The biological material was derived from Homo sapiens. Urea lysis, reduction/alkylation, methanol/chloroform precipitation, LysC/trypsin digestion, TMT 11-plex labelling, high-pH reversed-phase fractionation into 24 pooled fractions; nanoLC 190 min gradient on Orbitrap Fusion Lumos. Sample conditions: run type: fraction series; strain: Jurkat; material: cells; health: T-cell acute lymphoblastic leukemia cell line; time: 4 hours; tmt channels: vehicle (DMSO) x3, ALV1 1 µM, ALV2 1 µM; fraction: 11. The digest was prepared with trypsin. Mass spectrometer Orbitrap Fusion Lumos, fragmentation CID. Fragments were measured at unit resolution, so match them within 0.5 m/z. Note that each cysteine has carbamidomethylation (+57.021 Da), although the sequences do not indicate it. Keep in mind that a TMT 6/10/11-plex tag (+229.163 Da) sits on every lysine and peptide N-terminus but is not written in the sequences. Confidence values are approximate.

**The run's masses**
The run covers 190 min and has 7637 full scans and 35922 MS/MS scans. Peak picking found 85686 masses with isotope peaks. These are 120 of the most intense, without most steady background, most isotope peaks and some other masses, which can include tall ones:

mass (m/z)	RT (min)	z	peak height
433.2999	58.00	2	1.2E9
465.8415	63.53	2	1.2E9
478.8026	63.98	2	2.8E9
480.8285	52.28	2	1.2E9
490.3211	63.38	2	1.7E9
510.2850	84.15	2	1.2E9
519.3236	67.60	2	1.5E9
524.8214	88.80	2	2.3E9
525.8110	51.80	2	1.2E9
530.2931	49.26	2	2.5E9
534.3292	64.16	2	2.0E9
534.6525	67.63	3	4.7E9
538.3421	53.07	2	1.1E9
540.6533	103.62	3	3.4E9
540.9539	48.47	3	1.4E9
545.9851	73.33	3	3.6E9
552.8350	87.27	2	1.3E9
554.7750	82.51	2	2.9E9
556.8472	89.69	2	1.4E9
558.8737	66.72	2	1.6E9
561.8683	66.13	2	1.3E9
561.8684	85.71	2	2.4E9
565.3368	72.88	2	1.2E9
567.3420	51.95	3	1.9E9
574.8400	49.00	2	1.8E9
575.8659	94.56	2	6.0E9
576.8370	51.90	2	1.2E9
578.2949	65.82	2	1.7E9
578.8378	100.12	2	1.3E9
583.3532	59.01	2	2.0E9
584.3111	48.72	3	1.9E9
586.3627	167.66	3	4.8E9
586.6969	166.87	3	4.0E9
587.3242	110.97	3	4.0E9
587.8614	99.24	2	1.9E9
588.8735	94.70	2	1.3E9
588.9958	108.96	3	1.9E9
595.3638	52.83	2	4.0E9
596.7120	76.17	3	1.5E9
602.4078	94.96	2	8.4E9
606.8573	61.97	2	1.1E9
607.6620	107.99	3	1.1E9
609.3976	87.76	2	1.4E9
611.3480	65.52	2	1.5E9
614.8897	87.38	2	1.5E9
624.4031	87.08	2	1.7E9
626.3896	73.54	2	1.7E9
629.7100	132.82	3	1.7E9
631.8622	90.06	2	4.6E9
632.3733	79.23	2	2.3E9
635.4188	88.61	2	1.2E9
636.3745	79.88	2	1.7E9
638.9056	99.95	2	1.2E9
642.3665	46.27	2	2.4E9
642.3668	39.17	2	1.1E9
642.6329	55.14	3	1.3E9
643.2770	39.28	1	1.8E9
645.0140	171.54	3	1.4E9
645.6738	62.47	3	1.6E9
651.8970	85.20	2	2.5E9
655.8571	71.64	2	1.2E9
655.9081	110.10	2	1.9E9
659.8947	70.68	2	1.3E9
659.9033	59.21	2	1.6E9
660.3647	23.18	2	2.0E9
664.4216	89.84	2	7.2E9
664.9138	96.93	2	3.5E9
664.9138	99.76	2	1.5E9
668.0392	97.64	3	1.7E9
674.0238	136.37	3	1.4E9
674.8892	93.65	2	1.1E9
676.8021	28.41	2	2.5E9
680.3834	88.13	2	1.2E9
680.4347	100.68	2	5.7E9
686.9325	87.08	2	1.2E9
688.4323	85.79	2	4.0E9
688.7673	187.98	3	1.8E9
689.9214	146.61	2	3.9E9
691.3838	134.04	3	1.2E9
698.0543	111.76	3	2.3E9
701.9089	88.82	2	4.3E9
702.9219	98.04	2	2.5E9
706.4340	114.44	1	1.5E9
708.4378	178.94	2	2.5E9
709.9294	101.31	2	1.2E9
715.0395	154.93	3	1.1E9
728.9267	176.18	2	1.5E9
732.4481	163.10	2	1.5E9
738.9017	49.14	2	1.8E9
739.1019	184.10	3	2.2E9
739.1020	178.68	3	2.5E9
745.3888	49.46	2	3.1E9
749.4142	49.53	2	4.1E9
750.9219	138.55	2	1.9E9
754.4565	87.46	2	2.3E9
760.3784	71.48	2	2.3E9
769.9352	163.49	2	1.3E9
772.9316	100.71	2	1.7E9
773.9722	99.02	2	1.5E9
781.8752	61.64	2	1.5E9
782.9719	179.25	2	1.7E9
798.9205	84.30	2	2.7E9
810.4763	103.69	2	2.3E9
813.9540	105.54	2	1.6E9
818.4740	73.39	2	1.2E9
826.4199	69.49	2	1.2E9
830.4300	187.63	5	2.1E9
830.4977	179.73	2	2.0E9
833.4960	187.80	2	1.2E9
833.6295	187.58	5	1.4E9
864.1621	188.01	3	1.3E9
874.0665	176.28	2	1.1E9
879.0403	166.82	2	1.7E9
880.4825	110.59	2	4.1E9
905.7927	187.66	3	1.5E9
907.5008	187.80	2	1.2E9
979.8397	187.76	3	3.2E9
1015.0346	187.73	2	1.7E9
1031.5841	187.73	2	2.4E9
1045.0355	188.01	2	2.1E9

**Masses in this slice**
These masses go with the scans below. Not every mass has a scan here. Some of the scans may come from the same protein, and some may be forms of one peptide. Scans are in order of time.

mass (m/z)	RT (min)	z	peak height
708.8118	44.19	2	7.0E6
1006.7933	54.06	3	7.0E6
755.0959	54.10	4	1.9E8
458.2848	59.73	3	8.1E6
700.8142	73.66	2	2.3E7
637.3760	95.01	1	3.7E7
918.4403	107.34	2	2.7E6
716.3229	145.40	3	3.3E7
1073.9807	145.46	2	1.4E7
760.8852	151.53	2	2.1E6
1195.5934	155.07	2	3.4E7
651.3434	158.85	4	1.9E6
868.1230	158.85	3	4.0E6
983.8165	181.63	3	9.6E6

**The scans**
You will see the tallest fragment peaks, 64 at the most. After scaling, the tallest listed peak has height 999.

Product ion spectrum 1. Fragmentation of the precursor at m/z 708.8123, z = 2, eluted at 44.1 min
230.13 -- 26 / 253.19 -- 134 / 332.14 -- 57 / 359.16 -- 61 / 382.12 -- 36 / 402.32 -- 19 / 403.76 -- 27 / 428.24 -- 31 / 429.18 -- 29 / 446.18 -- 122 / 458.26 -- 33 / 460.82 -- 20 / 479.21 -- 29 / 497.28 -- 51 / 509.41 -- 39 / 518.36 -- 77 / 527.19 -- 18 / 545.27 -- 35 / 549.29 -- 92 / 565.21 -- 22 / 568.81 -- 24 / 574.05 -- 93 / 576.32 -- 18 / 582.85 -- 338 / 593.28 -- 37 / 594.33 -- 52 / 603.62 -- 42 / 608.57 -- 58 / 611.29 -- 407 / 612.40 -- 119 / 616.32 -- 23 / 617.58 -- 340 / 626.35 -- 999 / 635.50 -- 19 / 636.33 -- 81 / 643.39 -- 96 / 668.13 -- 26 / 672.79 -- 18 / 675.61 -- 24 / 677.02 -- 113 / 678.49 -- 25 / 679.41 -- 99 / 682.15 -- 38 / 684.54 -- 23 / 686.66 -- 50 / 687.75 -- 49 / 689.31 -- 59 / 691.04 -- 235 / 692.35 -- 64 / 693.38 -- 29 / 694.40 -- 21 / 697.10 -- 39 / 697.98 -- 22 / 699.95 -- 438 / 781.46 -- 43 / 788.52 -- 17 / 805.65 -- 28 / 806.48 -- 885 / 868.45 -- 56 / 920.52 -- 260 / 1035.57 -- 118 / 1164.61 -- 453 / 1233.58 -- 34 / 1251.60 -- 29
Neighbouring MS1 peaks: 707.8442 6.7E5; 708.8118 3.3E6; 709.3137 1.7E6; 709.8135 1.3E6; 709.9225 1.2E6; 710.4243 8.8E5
Proposed peptide: GDM(+15.99)SAVNDESF (secure, 99%)
Fragment matches: 253.19 = y2; 382.12 = y3; 402.32 = b2; 479.21 = y4-18; 497.28 = y4; 549.29 = b3; 593.28 = y5-18; 594.33 = y5-17; 611.29 = y5; 612.40 = y5 M+1; 636.33 = b4; 679.41 = a5; 689.31 = b5-18; 692.35 = y6-18; 699.95 = p-18^2; 781.46 = y7; 788.52 = b6-18; 806.48 = b6; 868.45 = y8; 920.52 = b7; 1035.57 = b8; 1164.61 = b9; 1233.58 = b10-18; 1251.60 = b10

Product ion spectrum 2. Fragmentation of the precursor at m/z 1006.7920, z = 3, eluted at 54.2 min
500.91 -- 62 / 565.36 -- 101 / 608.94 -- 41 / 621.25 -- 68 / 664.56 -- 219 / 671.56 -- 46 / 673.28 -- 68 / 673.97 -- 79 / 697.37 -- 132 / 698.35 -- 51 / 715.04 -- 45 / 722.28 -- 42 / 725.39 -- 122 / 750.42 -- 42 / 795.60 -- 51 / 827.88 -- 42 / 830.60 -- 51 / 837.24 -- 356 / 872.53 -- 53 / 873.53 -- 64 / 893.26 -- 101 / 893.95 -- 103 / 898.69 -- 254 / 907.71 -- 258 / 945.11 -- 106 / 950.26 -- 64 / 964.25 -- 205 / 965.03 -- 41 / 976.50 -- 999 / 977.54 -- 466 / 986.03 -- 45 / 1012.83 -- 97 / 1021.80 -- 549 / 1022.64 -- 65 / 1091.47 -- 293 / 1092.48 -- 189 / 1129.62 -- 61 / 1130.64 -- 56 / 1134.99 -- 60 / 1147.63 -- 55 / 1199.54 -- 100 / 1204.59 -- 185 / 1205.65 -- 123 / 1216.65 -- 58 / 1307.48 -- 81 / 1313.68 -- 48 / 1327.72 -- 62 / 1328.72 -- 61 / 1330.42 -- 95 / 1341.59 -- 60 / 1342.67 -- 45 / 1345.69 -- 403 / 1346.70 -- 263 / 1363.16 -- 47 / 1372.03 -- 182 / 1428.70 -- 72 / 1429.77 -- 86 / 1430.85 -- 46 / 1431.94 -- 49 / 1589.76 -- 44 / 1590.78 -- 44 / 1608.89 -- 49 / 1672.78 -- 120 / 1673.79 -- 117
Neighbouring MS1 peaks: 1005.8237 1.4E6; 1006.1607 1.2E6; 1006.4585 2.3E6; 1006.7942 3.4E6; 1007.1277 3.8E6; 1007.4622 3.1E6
Proposed peptide: EATGHFQESEPFSHIDPEESEETR selected as M+1 (probable, 90%); alternatively EATGHFQ(+0.98)ESEPFSHIDPEESEETR (outside chance, 5%)
Fragment matches (best match): 500.91 = b7^2; 565.36 = b8^2; 608.94 = b9^2; 621.25 = y5; 671.56 = y11^2; 697.37 = a5; 715.04 = y12^2; 725.39 = b5; 750.42 = y6; 795.60 = b12^2; 827.88 = y14-18^2; 837.24 = y14^2; 872.53 = b6; 898.69 = b14-18^2; 907.71 = b14^2; 945.11 = y16^2; 964.25 = b15^2; 976.50 = y8; 977.54 = y8 M+1; 1012.83 = b16-18^2 or b16-17^2; 1021.80 = b16^2; 1091.47 = y9; 1092.48 = y9 M+1; 1129.62 = b8; 1199.54 = b9-17 or b19^2; 1204.59 = y10; 1205.65 = y10 M+1; 1216.65 = b9; 1307.48 = b21^2; 1327.72 = b10-18; 1330.42 = y23^2; 1341.59 = y11; 1342.67 = y11 M+1; 1345.69 = b10; 1346.70 = b10 M+1; 1372.03 = b22^2; 1428.70 = y12; 1589.76 = b12; 1590.78 = b12 M+1; 1672.78 = y14; 1673.79 = y14 M+1

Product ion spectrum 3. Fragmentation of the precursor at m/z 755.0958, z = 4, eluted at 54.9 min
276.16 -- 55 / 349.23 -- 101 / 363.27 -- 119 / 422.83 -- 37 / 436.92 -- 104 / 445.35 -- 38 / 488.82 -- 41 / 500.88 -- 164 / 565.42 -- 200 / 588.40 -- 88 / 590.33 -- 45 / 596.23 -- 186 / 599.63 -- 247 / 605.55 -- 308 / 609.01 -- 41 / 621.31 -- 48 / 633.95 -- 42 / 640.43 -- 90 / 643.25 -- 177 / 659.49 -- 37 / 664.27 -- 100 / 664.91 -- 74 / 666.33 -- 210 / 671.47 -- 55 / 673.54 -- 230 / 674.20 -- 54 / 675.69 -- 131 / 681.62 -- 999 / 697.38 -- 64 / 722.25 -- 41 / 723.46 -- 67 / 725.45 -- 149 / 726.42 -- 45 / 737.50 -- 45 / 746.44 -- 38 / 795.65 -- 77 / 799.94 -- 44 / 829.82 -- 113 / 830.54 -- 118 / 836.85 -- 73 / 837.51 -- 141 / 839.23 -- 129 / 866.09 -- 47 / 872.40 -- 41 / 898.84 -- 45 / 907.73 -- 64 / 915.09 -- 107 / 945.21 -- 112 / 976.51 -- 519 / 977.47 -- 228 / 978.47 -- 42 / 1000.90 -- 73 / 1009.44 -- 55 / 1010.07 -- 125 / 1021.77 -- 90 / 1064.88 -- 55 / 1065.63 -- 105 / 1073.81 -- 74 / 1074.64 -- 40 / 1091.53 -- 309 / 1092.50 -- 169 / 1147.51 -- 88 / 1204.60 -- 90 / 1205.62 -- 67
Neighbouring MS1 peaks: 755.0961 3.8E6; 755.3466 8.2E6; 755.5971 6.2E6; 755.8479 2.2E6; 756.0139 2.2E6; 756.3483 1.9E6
Proposed peptide: EATGHFQESEPFSHIDPEESEETR (secure, 99%)
Fragment matches: 276.16 = y2; 363.27 = b5^2; 436.92 = b6^2; 488.82 = y8^2; 500.88 = b7^2; 565.42 = b8^2; 588.40 = b4; 605.55 = b14^3; 609.01 = b9^2; 621.31 = y5; 643.25 = b15^3; 671.47 = y11^2; 673.54 = b10^2 or y17^3; 681.62 = b16^3; 725.45 = b5; 726.42 = b5 M+1; 795.65 = b12^2; 829.82 = y21^3 or b13-18^2; 836.85 = y14^2; 839.23 = b13^2; 872.40 = b6; 907.73 = b14^2; 915.09 = b22^3; 945.21 = y16^2; 976.51 = y8; 977.47 = y8 M+1; 1009.44 = y17^2; 1021.77 = b16^2; 1073.81 = y18^2; 1091.53 = y9; 1092.50 = y9 M+1; 1204.60 = y10; 1205.62 = y10 M+1

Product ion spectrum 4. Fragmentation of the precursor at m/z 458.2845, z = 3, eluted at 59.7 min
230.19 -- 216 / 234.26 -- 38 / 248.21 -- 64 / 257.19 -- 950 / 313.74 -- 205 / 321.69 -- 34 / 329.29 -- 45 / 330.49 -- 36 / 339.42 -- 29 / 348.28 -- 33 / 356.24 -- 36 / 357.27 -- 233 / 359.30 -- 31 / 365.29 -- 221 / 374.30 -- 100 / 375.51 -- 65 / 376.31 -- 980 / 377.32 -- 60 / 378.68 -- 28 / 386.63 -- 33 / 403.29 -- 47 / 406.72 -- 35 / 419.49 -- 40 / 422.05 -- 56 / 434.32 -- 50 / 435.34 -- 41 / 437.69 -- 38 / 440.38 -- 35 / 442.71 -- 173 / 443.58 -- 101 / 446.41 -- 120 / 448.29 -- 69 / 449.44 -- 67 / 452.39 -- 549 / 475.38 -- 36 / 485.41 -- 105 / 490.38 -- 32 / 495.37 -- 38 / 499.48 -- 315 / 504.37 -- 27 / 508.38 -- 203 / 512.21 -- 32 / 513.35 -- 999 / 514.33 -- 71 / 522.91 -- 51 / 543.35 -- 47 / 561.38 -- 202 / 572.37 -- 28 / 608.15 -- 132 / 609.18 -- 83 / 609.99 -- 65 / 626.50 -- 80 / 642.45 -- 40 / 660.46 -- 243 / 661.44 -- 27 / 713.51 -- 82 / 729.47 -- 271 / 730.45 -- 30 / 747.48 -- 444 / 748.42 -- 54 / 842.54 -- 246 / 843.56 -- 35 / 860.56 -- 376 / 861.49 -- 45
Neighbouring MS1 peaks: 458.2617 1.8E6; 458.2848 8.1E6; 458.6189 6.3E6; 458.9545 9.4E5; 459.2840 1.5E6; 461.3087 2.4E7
Proposed peptide: VMTVSLHK (secure, 99%)
Fragment matches: 257.19 = y2^2; 313.74 = y3^2; 329.29 = b1; 357.27 = y4^2; 359.30 = y1-17; 365.29 = b5-18^2; 374.30 = b5^2; 376.31 = y1; 377.32 = y1 M+1; 452.39 = p-18^3; 495.37 = y2-18; 499.48 = b7^2; 513.35 = y2; 514.33 = y2 M+1; 522.91 = y7^2; 543.35 = b3-18; 561.38 = b3; 626.50 = y3; 642.45 = b4-18; 660.46 = b4; 661.44 = b4 M+1; 713.51 = y4; 729.47 = b5-18; 730.45 = b5-18 M+1; 747.48 = b5; 748.42 = b5 M+1; 842.54 = b6-18; 843.56 = b6-18 M+1; 860.56 = b6; 861.49 = b6 M+1

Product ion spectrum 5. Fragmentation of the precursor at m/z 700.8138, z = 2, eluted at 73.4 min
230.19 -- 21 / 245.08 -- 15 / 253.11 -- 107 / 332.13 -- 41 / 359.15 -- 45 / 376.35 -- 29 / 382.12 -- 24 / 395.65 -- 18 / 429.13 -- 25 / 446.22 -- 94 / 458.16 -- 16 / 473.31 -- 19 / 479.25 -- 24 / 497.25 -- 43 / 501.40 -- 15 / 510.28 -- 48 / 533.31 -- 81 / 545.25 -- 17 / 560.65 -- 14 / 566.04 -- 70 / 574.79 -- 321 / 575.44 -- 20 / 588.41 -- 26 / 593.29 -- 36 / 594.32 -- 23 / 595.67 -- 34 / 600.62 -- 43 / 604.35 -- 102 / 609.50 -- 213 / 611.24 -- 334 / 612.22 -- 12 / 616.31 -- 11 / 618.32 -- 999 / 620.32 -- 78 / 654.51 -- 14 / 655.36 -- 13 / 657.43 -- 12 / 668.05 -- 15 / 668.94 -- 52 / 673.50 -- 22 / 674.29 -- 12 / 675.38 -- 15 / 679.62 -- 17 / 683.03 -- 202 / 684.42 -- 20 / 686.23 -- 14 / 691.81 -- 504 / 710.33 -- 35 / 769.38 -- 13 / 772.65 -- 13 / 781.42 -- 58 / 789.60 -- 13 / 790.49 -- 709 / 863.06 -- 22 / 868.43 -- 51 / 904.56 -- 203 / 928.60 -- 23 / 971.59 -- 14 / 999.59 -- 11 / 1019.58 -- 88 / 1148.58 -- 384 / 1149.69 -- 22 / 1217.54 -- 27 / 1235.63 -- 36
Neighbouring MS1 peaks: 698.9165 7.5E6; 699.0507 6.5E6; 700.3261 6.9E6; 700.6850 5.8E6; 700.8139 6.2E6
Compared with scan 1, the neutral mass is about 16.00 Da lighter. Shared peaks include that scan's y2, y3, y4, y5, y7 and y8. Shifted by that mass: scan 1's b3 to 533.31, b4 to 620.32, b6 to 790.49, b7 to 904.56, b8 to 1019.58.
Proposed peptide: GDMSAVNDESF (secure, 99%)
Fragment matches: 253.11 = y2; 382.12 = y3; 479.25 = y4-18; 497.25 = y4; 533.31 = b3; 593.29 = y5-18; 611.24 = y5; 612.22 = y5 M+1; 620.32 = b4; 673.50 = b5-18; 691.81 = p-18^2; 710.33 = y6; 781.42 = y7; 790.49 = b6; 868.43 = y8; 904.56 = b7; 1019.58 = b8; 1148.58 = b9; 1149.69 = b9 M+1; 1217.54 = b10-18; 1235.63 = b10

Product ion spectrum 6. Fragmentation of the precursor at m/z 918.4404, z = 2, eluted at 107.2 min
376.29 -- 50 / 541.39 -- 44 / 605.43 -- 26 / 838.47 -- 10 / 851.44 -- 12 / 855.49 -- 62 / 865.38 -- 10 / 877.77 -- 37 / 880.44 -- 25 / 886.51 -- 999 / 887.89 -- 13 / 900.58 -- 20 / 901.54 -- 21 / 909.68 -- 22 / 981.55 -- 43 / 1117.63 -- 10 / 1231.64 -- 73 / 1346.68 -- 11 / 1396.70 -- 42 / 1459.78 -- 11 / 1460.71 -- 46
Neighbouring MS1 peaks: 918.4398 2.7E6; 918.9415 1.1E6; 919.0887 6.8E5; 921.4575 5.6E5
Proposed peptide: M(+15.99)LDNFDCFGDK (secure, 99%)
Fragment matches: 376.29 = y1; 605.43 = b3; 855.49 = y5; 909.68 = p-18^2; 981.55 = b6; 1117.63 = y7; 1231.64 = y8; 1346.68 = y9; 1459.78 = y10; 1460.71 = b10

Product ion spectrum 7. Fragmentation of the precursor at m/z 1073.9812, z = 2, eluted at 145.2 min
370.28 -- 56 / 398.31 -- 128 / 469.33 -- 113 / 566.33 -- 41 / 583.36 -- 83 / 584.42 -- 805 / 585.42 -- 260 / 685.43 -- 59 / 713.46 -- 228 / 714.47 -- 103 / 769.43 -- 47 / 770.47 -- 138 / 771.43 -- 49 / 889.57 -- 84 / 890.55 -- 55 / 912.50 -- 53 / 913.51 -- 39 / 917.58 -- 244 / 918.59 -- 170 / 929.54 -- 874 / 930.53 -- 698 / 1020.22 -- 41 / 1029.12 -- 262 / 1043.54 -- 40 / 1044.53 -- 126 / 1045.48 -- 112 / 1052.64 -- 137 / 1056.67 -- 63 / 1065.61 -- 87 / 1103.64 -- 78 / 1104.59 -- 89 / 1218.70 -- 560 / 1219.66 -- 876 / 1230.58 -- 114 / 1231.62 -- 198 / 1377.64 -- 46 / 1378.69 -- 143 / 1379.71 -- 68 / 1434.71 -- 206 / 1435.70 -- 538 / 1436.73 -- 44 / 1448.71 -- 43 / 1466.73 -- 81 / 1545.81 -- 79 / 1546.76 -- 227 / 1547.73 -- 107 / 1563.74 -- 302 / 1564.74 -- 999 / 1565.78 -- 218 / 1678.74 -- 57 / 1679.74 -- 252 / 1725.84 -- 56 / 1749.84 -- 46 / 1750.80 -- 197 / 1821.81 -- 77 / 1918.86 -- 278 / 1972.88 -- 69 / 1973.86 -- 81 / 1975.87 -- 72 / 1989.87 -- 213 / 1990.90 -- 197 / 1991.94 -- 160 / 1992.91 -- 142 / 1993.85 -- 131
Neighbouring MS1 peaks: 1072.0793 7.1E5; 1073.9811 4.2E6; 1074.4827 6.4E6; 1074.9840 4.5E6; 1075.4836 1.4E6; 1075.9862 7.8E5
Proposed peptide: PAADEGFWDCSVCTFR (secure, 99%)
Fragment matches: 370.28 = a2; 398.31 = b2; 469.33 = b3; 583.36 = y4; 584.42 = b4; 585.42 = b4 M+1; 685.43 = a5; 713.46 = b5; 714.47 = b5 M+1; 769.43 = y6; 770.47 = b6; 771.43 = b6 M+1; 889.57 = a7; 912.50 = y7-17; 913.51 = y7-17 M+1; 917.58 = b7; 918.59 = b7 M+1; 929.54 = y7; 1044.53 = y8; 1103.64 = b8; 1218.70 = b9; 1230.58 = y9; 1377.64 = y10; 1378.69 = b10; 1379.71 = b10 M+1; 1434.71 = y11; 1448.71 = b11-17; 1545.81 = y12-18; 1546.76 = b12-18; 1547.73 = b12-18 M+1; 1563.74 = y12; 1564.74 = b12; 1565.78 = b12 M+1; 1678.74 = y13; 1749.84 = y14; 1972.88 = b15; 1973.86 = b15 M+1

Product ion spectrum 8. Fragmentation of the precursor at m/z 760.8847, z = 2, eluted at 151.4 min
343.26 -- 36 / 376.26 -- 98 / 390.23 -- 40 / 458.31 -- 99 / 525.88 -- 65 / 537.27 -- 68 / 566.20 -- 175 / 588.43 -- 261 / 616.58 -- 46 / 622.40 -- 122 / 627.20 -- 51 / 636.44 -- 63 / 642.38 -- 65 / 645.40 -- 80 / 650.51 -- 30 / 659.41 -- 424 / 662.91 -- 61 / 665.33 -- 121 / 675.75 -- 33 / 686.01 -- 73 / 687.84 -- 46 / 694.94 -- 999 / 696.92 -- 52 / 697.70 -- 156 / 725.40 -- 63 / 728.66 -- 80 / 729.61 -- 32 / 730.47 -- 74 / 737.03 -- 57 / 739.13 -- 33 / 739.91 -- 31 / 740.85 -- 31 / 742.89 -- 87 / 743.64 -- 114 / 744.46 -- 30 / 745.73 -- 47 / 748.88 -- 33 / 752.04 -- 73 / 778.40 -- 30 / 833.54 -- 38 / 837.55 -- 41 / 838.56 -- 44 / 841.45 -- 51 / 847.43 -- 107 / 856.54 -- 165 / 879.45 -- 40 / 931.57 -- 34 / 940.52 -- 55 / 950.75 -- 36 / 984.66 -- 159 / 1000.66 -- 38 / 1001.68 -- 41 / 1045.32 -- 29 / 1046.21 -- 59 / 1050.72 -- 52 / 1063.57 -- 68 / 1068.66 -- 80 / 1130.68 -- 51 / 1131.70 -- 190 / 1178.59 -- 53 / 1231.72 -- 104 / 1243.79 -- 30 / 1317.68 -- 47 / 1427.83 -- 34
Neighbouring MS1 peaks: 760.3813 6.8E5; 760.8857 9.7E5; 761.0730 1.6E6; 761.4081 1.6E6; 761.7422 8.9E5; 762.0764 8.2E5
Proposed peptide: IDPSTLQM(+15.99)WAN (secure, 99%)
Fragment matches: 343.26 = b1; 390.23 = y3; 458.31 = b2; 537.27 = y4; 642.38 = b4; 665.33 = y5; 725.40 = b5-18; 743.64 = b5; 744.46 = b5 M+1; 752.04 = p-18^2; 778.40 = y6; 838.56 = b6-18; 856.54 = b6; 879.45 = y7; 984.66 = b7; 1063.57 = y9; 1131.70 = b8; 1178.59 = y10; 1317.68 = b9

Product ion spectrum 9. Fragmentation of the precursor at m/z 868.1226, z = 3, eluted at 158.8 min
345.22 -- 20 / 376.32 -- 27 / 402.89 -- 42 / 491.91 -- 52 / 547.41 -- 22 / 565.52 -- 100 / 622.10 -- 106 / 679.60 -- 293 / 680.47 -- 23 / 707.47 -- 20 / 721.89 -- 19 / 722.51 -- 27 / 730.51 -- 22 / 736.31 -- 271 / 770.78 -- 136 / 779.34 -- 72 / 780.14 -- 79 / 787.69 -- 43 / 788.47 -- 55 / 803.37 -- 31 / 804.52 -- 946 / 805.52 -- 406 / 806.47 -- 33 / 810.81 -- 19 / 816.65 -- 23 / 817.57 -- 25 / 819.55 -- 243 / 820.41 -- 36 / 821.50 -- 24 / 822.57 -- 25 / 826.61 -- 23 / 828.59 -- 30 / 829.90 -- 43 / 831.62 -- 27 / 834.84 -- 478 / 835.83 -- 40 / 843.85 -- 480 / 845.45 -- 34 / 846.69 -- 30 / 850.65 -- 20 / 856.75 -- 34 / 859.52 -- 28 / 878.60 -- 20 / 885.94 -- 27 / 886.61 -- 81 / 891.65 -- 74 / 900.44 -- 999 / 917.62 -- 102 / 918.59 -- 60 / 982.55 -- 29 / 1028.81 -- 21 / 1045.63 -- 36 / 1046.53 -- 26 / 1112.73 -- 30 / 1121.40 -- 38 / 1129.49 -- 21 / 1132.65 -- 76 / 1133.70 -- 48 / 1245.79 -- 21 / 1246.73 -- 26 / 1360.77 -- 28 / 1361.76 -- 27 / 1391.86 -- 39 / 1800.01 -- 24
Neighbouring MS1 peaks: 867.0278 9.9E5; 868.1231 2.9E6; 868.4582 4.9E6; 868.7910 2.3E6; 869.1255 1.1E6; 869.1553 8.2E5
Proposed peptide: VMAEANHFIDLSQIPCNGK (secure, 99%)
Fragment matches: 376.32 = y1; 402.89 = y5^2; 491.91 = b7^2; 547.41 = y3; 565.52 = b8^2; 622.10 = b9^2; 679.60 = b10^2; 707.47 = y4; 736.31 = b11^2; 770.78 = b12-18^2; 804.52 = y5; 805.52 = y5 M+1; 834.84 = b13-18^2; 843.85 = b13^2; 845.45 = b6; 900.44 = b14^2; 917.62 = y6; 918.59 = y6 M+1; 982.55 = b7; 1045.63 = y7; 1046.53 = y7 M+1; 1129.49 = b8; 1132.65 = y8; 1133.70 = y8 M+1; 1245.79 = y9; 1360.77 = y10; 1361.76 = y10 M+1

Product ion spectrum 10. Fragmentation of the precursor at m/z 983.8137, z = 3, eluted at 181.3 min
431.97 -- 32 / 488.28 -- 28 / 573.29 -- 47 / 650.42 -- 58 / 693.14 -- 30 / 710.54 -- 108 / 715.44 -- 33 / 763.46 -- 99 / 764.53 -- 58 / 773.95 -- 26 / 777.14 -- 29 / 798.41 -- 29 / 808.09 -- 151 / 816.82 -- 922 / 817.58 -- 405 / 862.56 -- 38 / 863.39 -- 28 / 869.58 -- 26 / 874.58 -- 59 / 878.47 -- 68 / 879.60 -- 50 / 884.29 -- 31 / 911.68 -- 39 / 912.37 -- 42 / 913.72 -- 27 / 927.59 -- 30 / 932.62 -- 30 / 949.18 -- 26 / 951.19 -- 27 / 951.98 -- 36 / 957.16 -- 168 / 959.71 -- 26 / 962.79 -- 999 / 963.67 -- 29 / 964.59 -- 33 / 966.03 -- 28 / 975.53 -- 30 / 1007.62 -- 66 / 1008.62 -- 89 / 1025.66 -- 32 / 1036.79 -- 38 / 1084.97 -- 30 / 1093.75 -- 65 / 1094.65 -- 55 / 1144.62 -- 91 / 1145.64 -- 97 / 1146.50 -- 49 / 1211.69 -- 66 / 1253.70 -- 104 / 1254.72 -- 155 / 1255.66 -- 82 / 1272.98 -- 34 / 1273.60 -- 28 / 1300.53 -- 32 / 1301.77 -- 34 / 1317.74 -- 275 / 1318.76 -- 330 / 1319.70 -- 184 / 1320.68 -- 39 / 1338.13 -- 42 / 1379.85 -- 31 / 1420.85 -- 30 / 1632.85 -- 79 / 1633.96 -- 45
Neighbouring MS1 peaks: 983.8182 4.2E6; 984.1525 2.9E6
Proposed peptide: EIENM(+15.99)ILNDPDFQ(+0.98)HEDLNFLTR (uncertain, 50%); alternatively EIENM(+15.99)ILNDPDFQHEDLN(+0.98)FLTR (outside chance, 20%); alternatively another sequence or form (outside chance, 30%)
Fragment matches (best match): 650.42 = y5; 715.44 = b4; 763.46 = y6; 764.53 = y6 M+1; 808.09 = y13-18^2; 816.82 = y13^2; 862.56 = b5; 874.58 = y14^2; 878.47 = y7; 975.53 = b6; 1007.62 = y8; 1144.62 = y9; 1273.60 = y10; 1317.74 = b9; 1420.85 = y11; 1632.85 = y13; 1633.96 = y13 M+1

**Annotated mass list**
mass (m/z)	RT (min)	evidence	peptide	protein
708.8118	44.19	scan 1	GDM(+15.99)SAVNDESF	RYBP
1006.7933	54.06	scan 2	EATGHFQESEPFSHIDPEESEETR selected as M+1	NCAPD2
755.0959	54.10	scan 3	EATGHFQESEPFSHIDPEESEETR	NCAPD2
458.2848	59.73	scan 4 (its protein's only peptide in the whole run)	VMTVSLHK	HDAC8 (rests on one peptide)
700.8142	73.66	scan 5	GDMSAVNDESF	RYBP
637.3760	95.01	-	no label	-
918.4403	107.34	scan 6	M(+15.99)LDNFDCFGDK	NCAPD2
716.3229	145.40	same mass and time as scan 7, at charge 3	PAADEGFWDCSVCTFR	RYBP
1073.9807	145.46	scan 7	PAADEGFWDCSVCTFR	RYBP
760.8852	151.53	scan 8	IDPSTLQM(+15.99)WAN	OGT
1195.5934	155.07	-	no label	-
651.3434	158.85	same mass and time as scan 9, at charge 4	VMAEANHFIDLSQIPCNGK	OGT
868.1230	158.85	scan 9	VMAEANHFIDLSQIPCNGK	OGT
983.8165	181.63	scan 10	EIENM(+15.99)ILNDPDFQ(+0.98)HEDLNFLTR (uncertain)	ACOX1, if the peptide is right

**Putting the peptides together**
- Scans 1, 5 and 7: 2 peptides of RING1 and YY1-binding protein (RYBP, Q8N488). These scans cover residues 18-33 and 218-228 of its 228 residues.
- Scans 2, 3 and 6: 2 peptides of Condensin complex subunit 1 (NCAPD2, Q15021). These scans cover residues 538-561 and 1243-1253 of its 1401 residues.
- Scans 8 and 9: 2 peptides of UDP-N-acetylglucosamine--peptide N-acetylglucosaminyltransferase 110 kDa subunit (OGT, O15294). These scans cover residues 605-623 and 853-863 of its 1046 residues.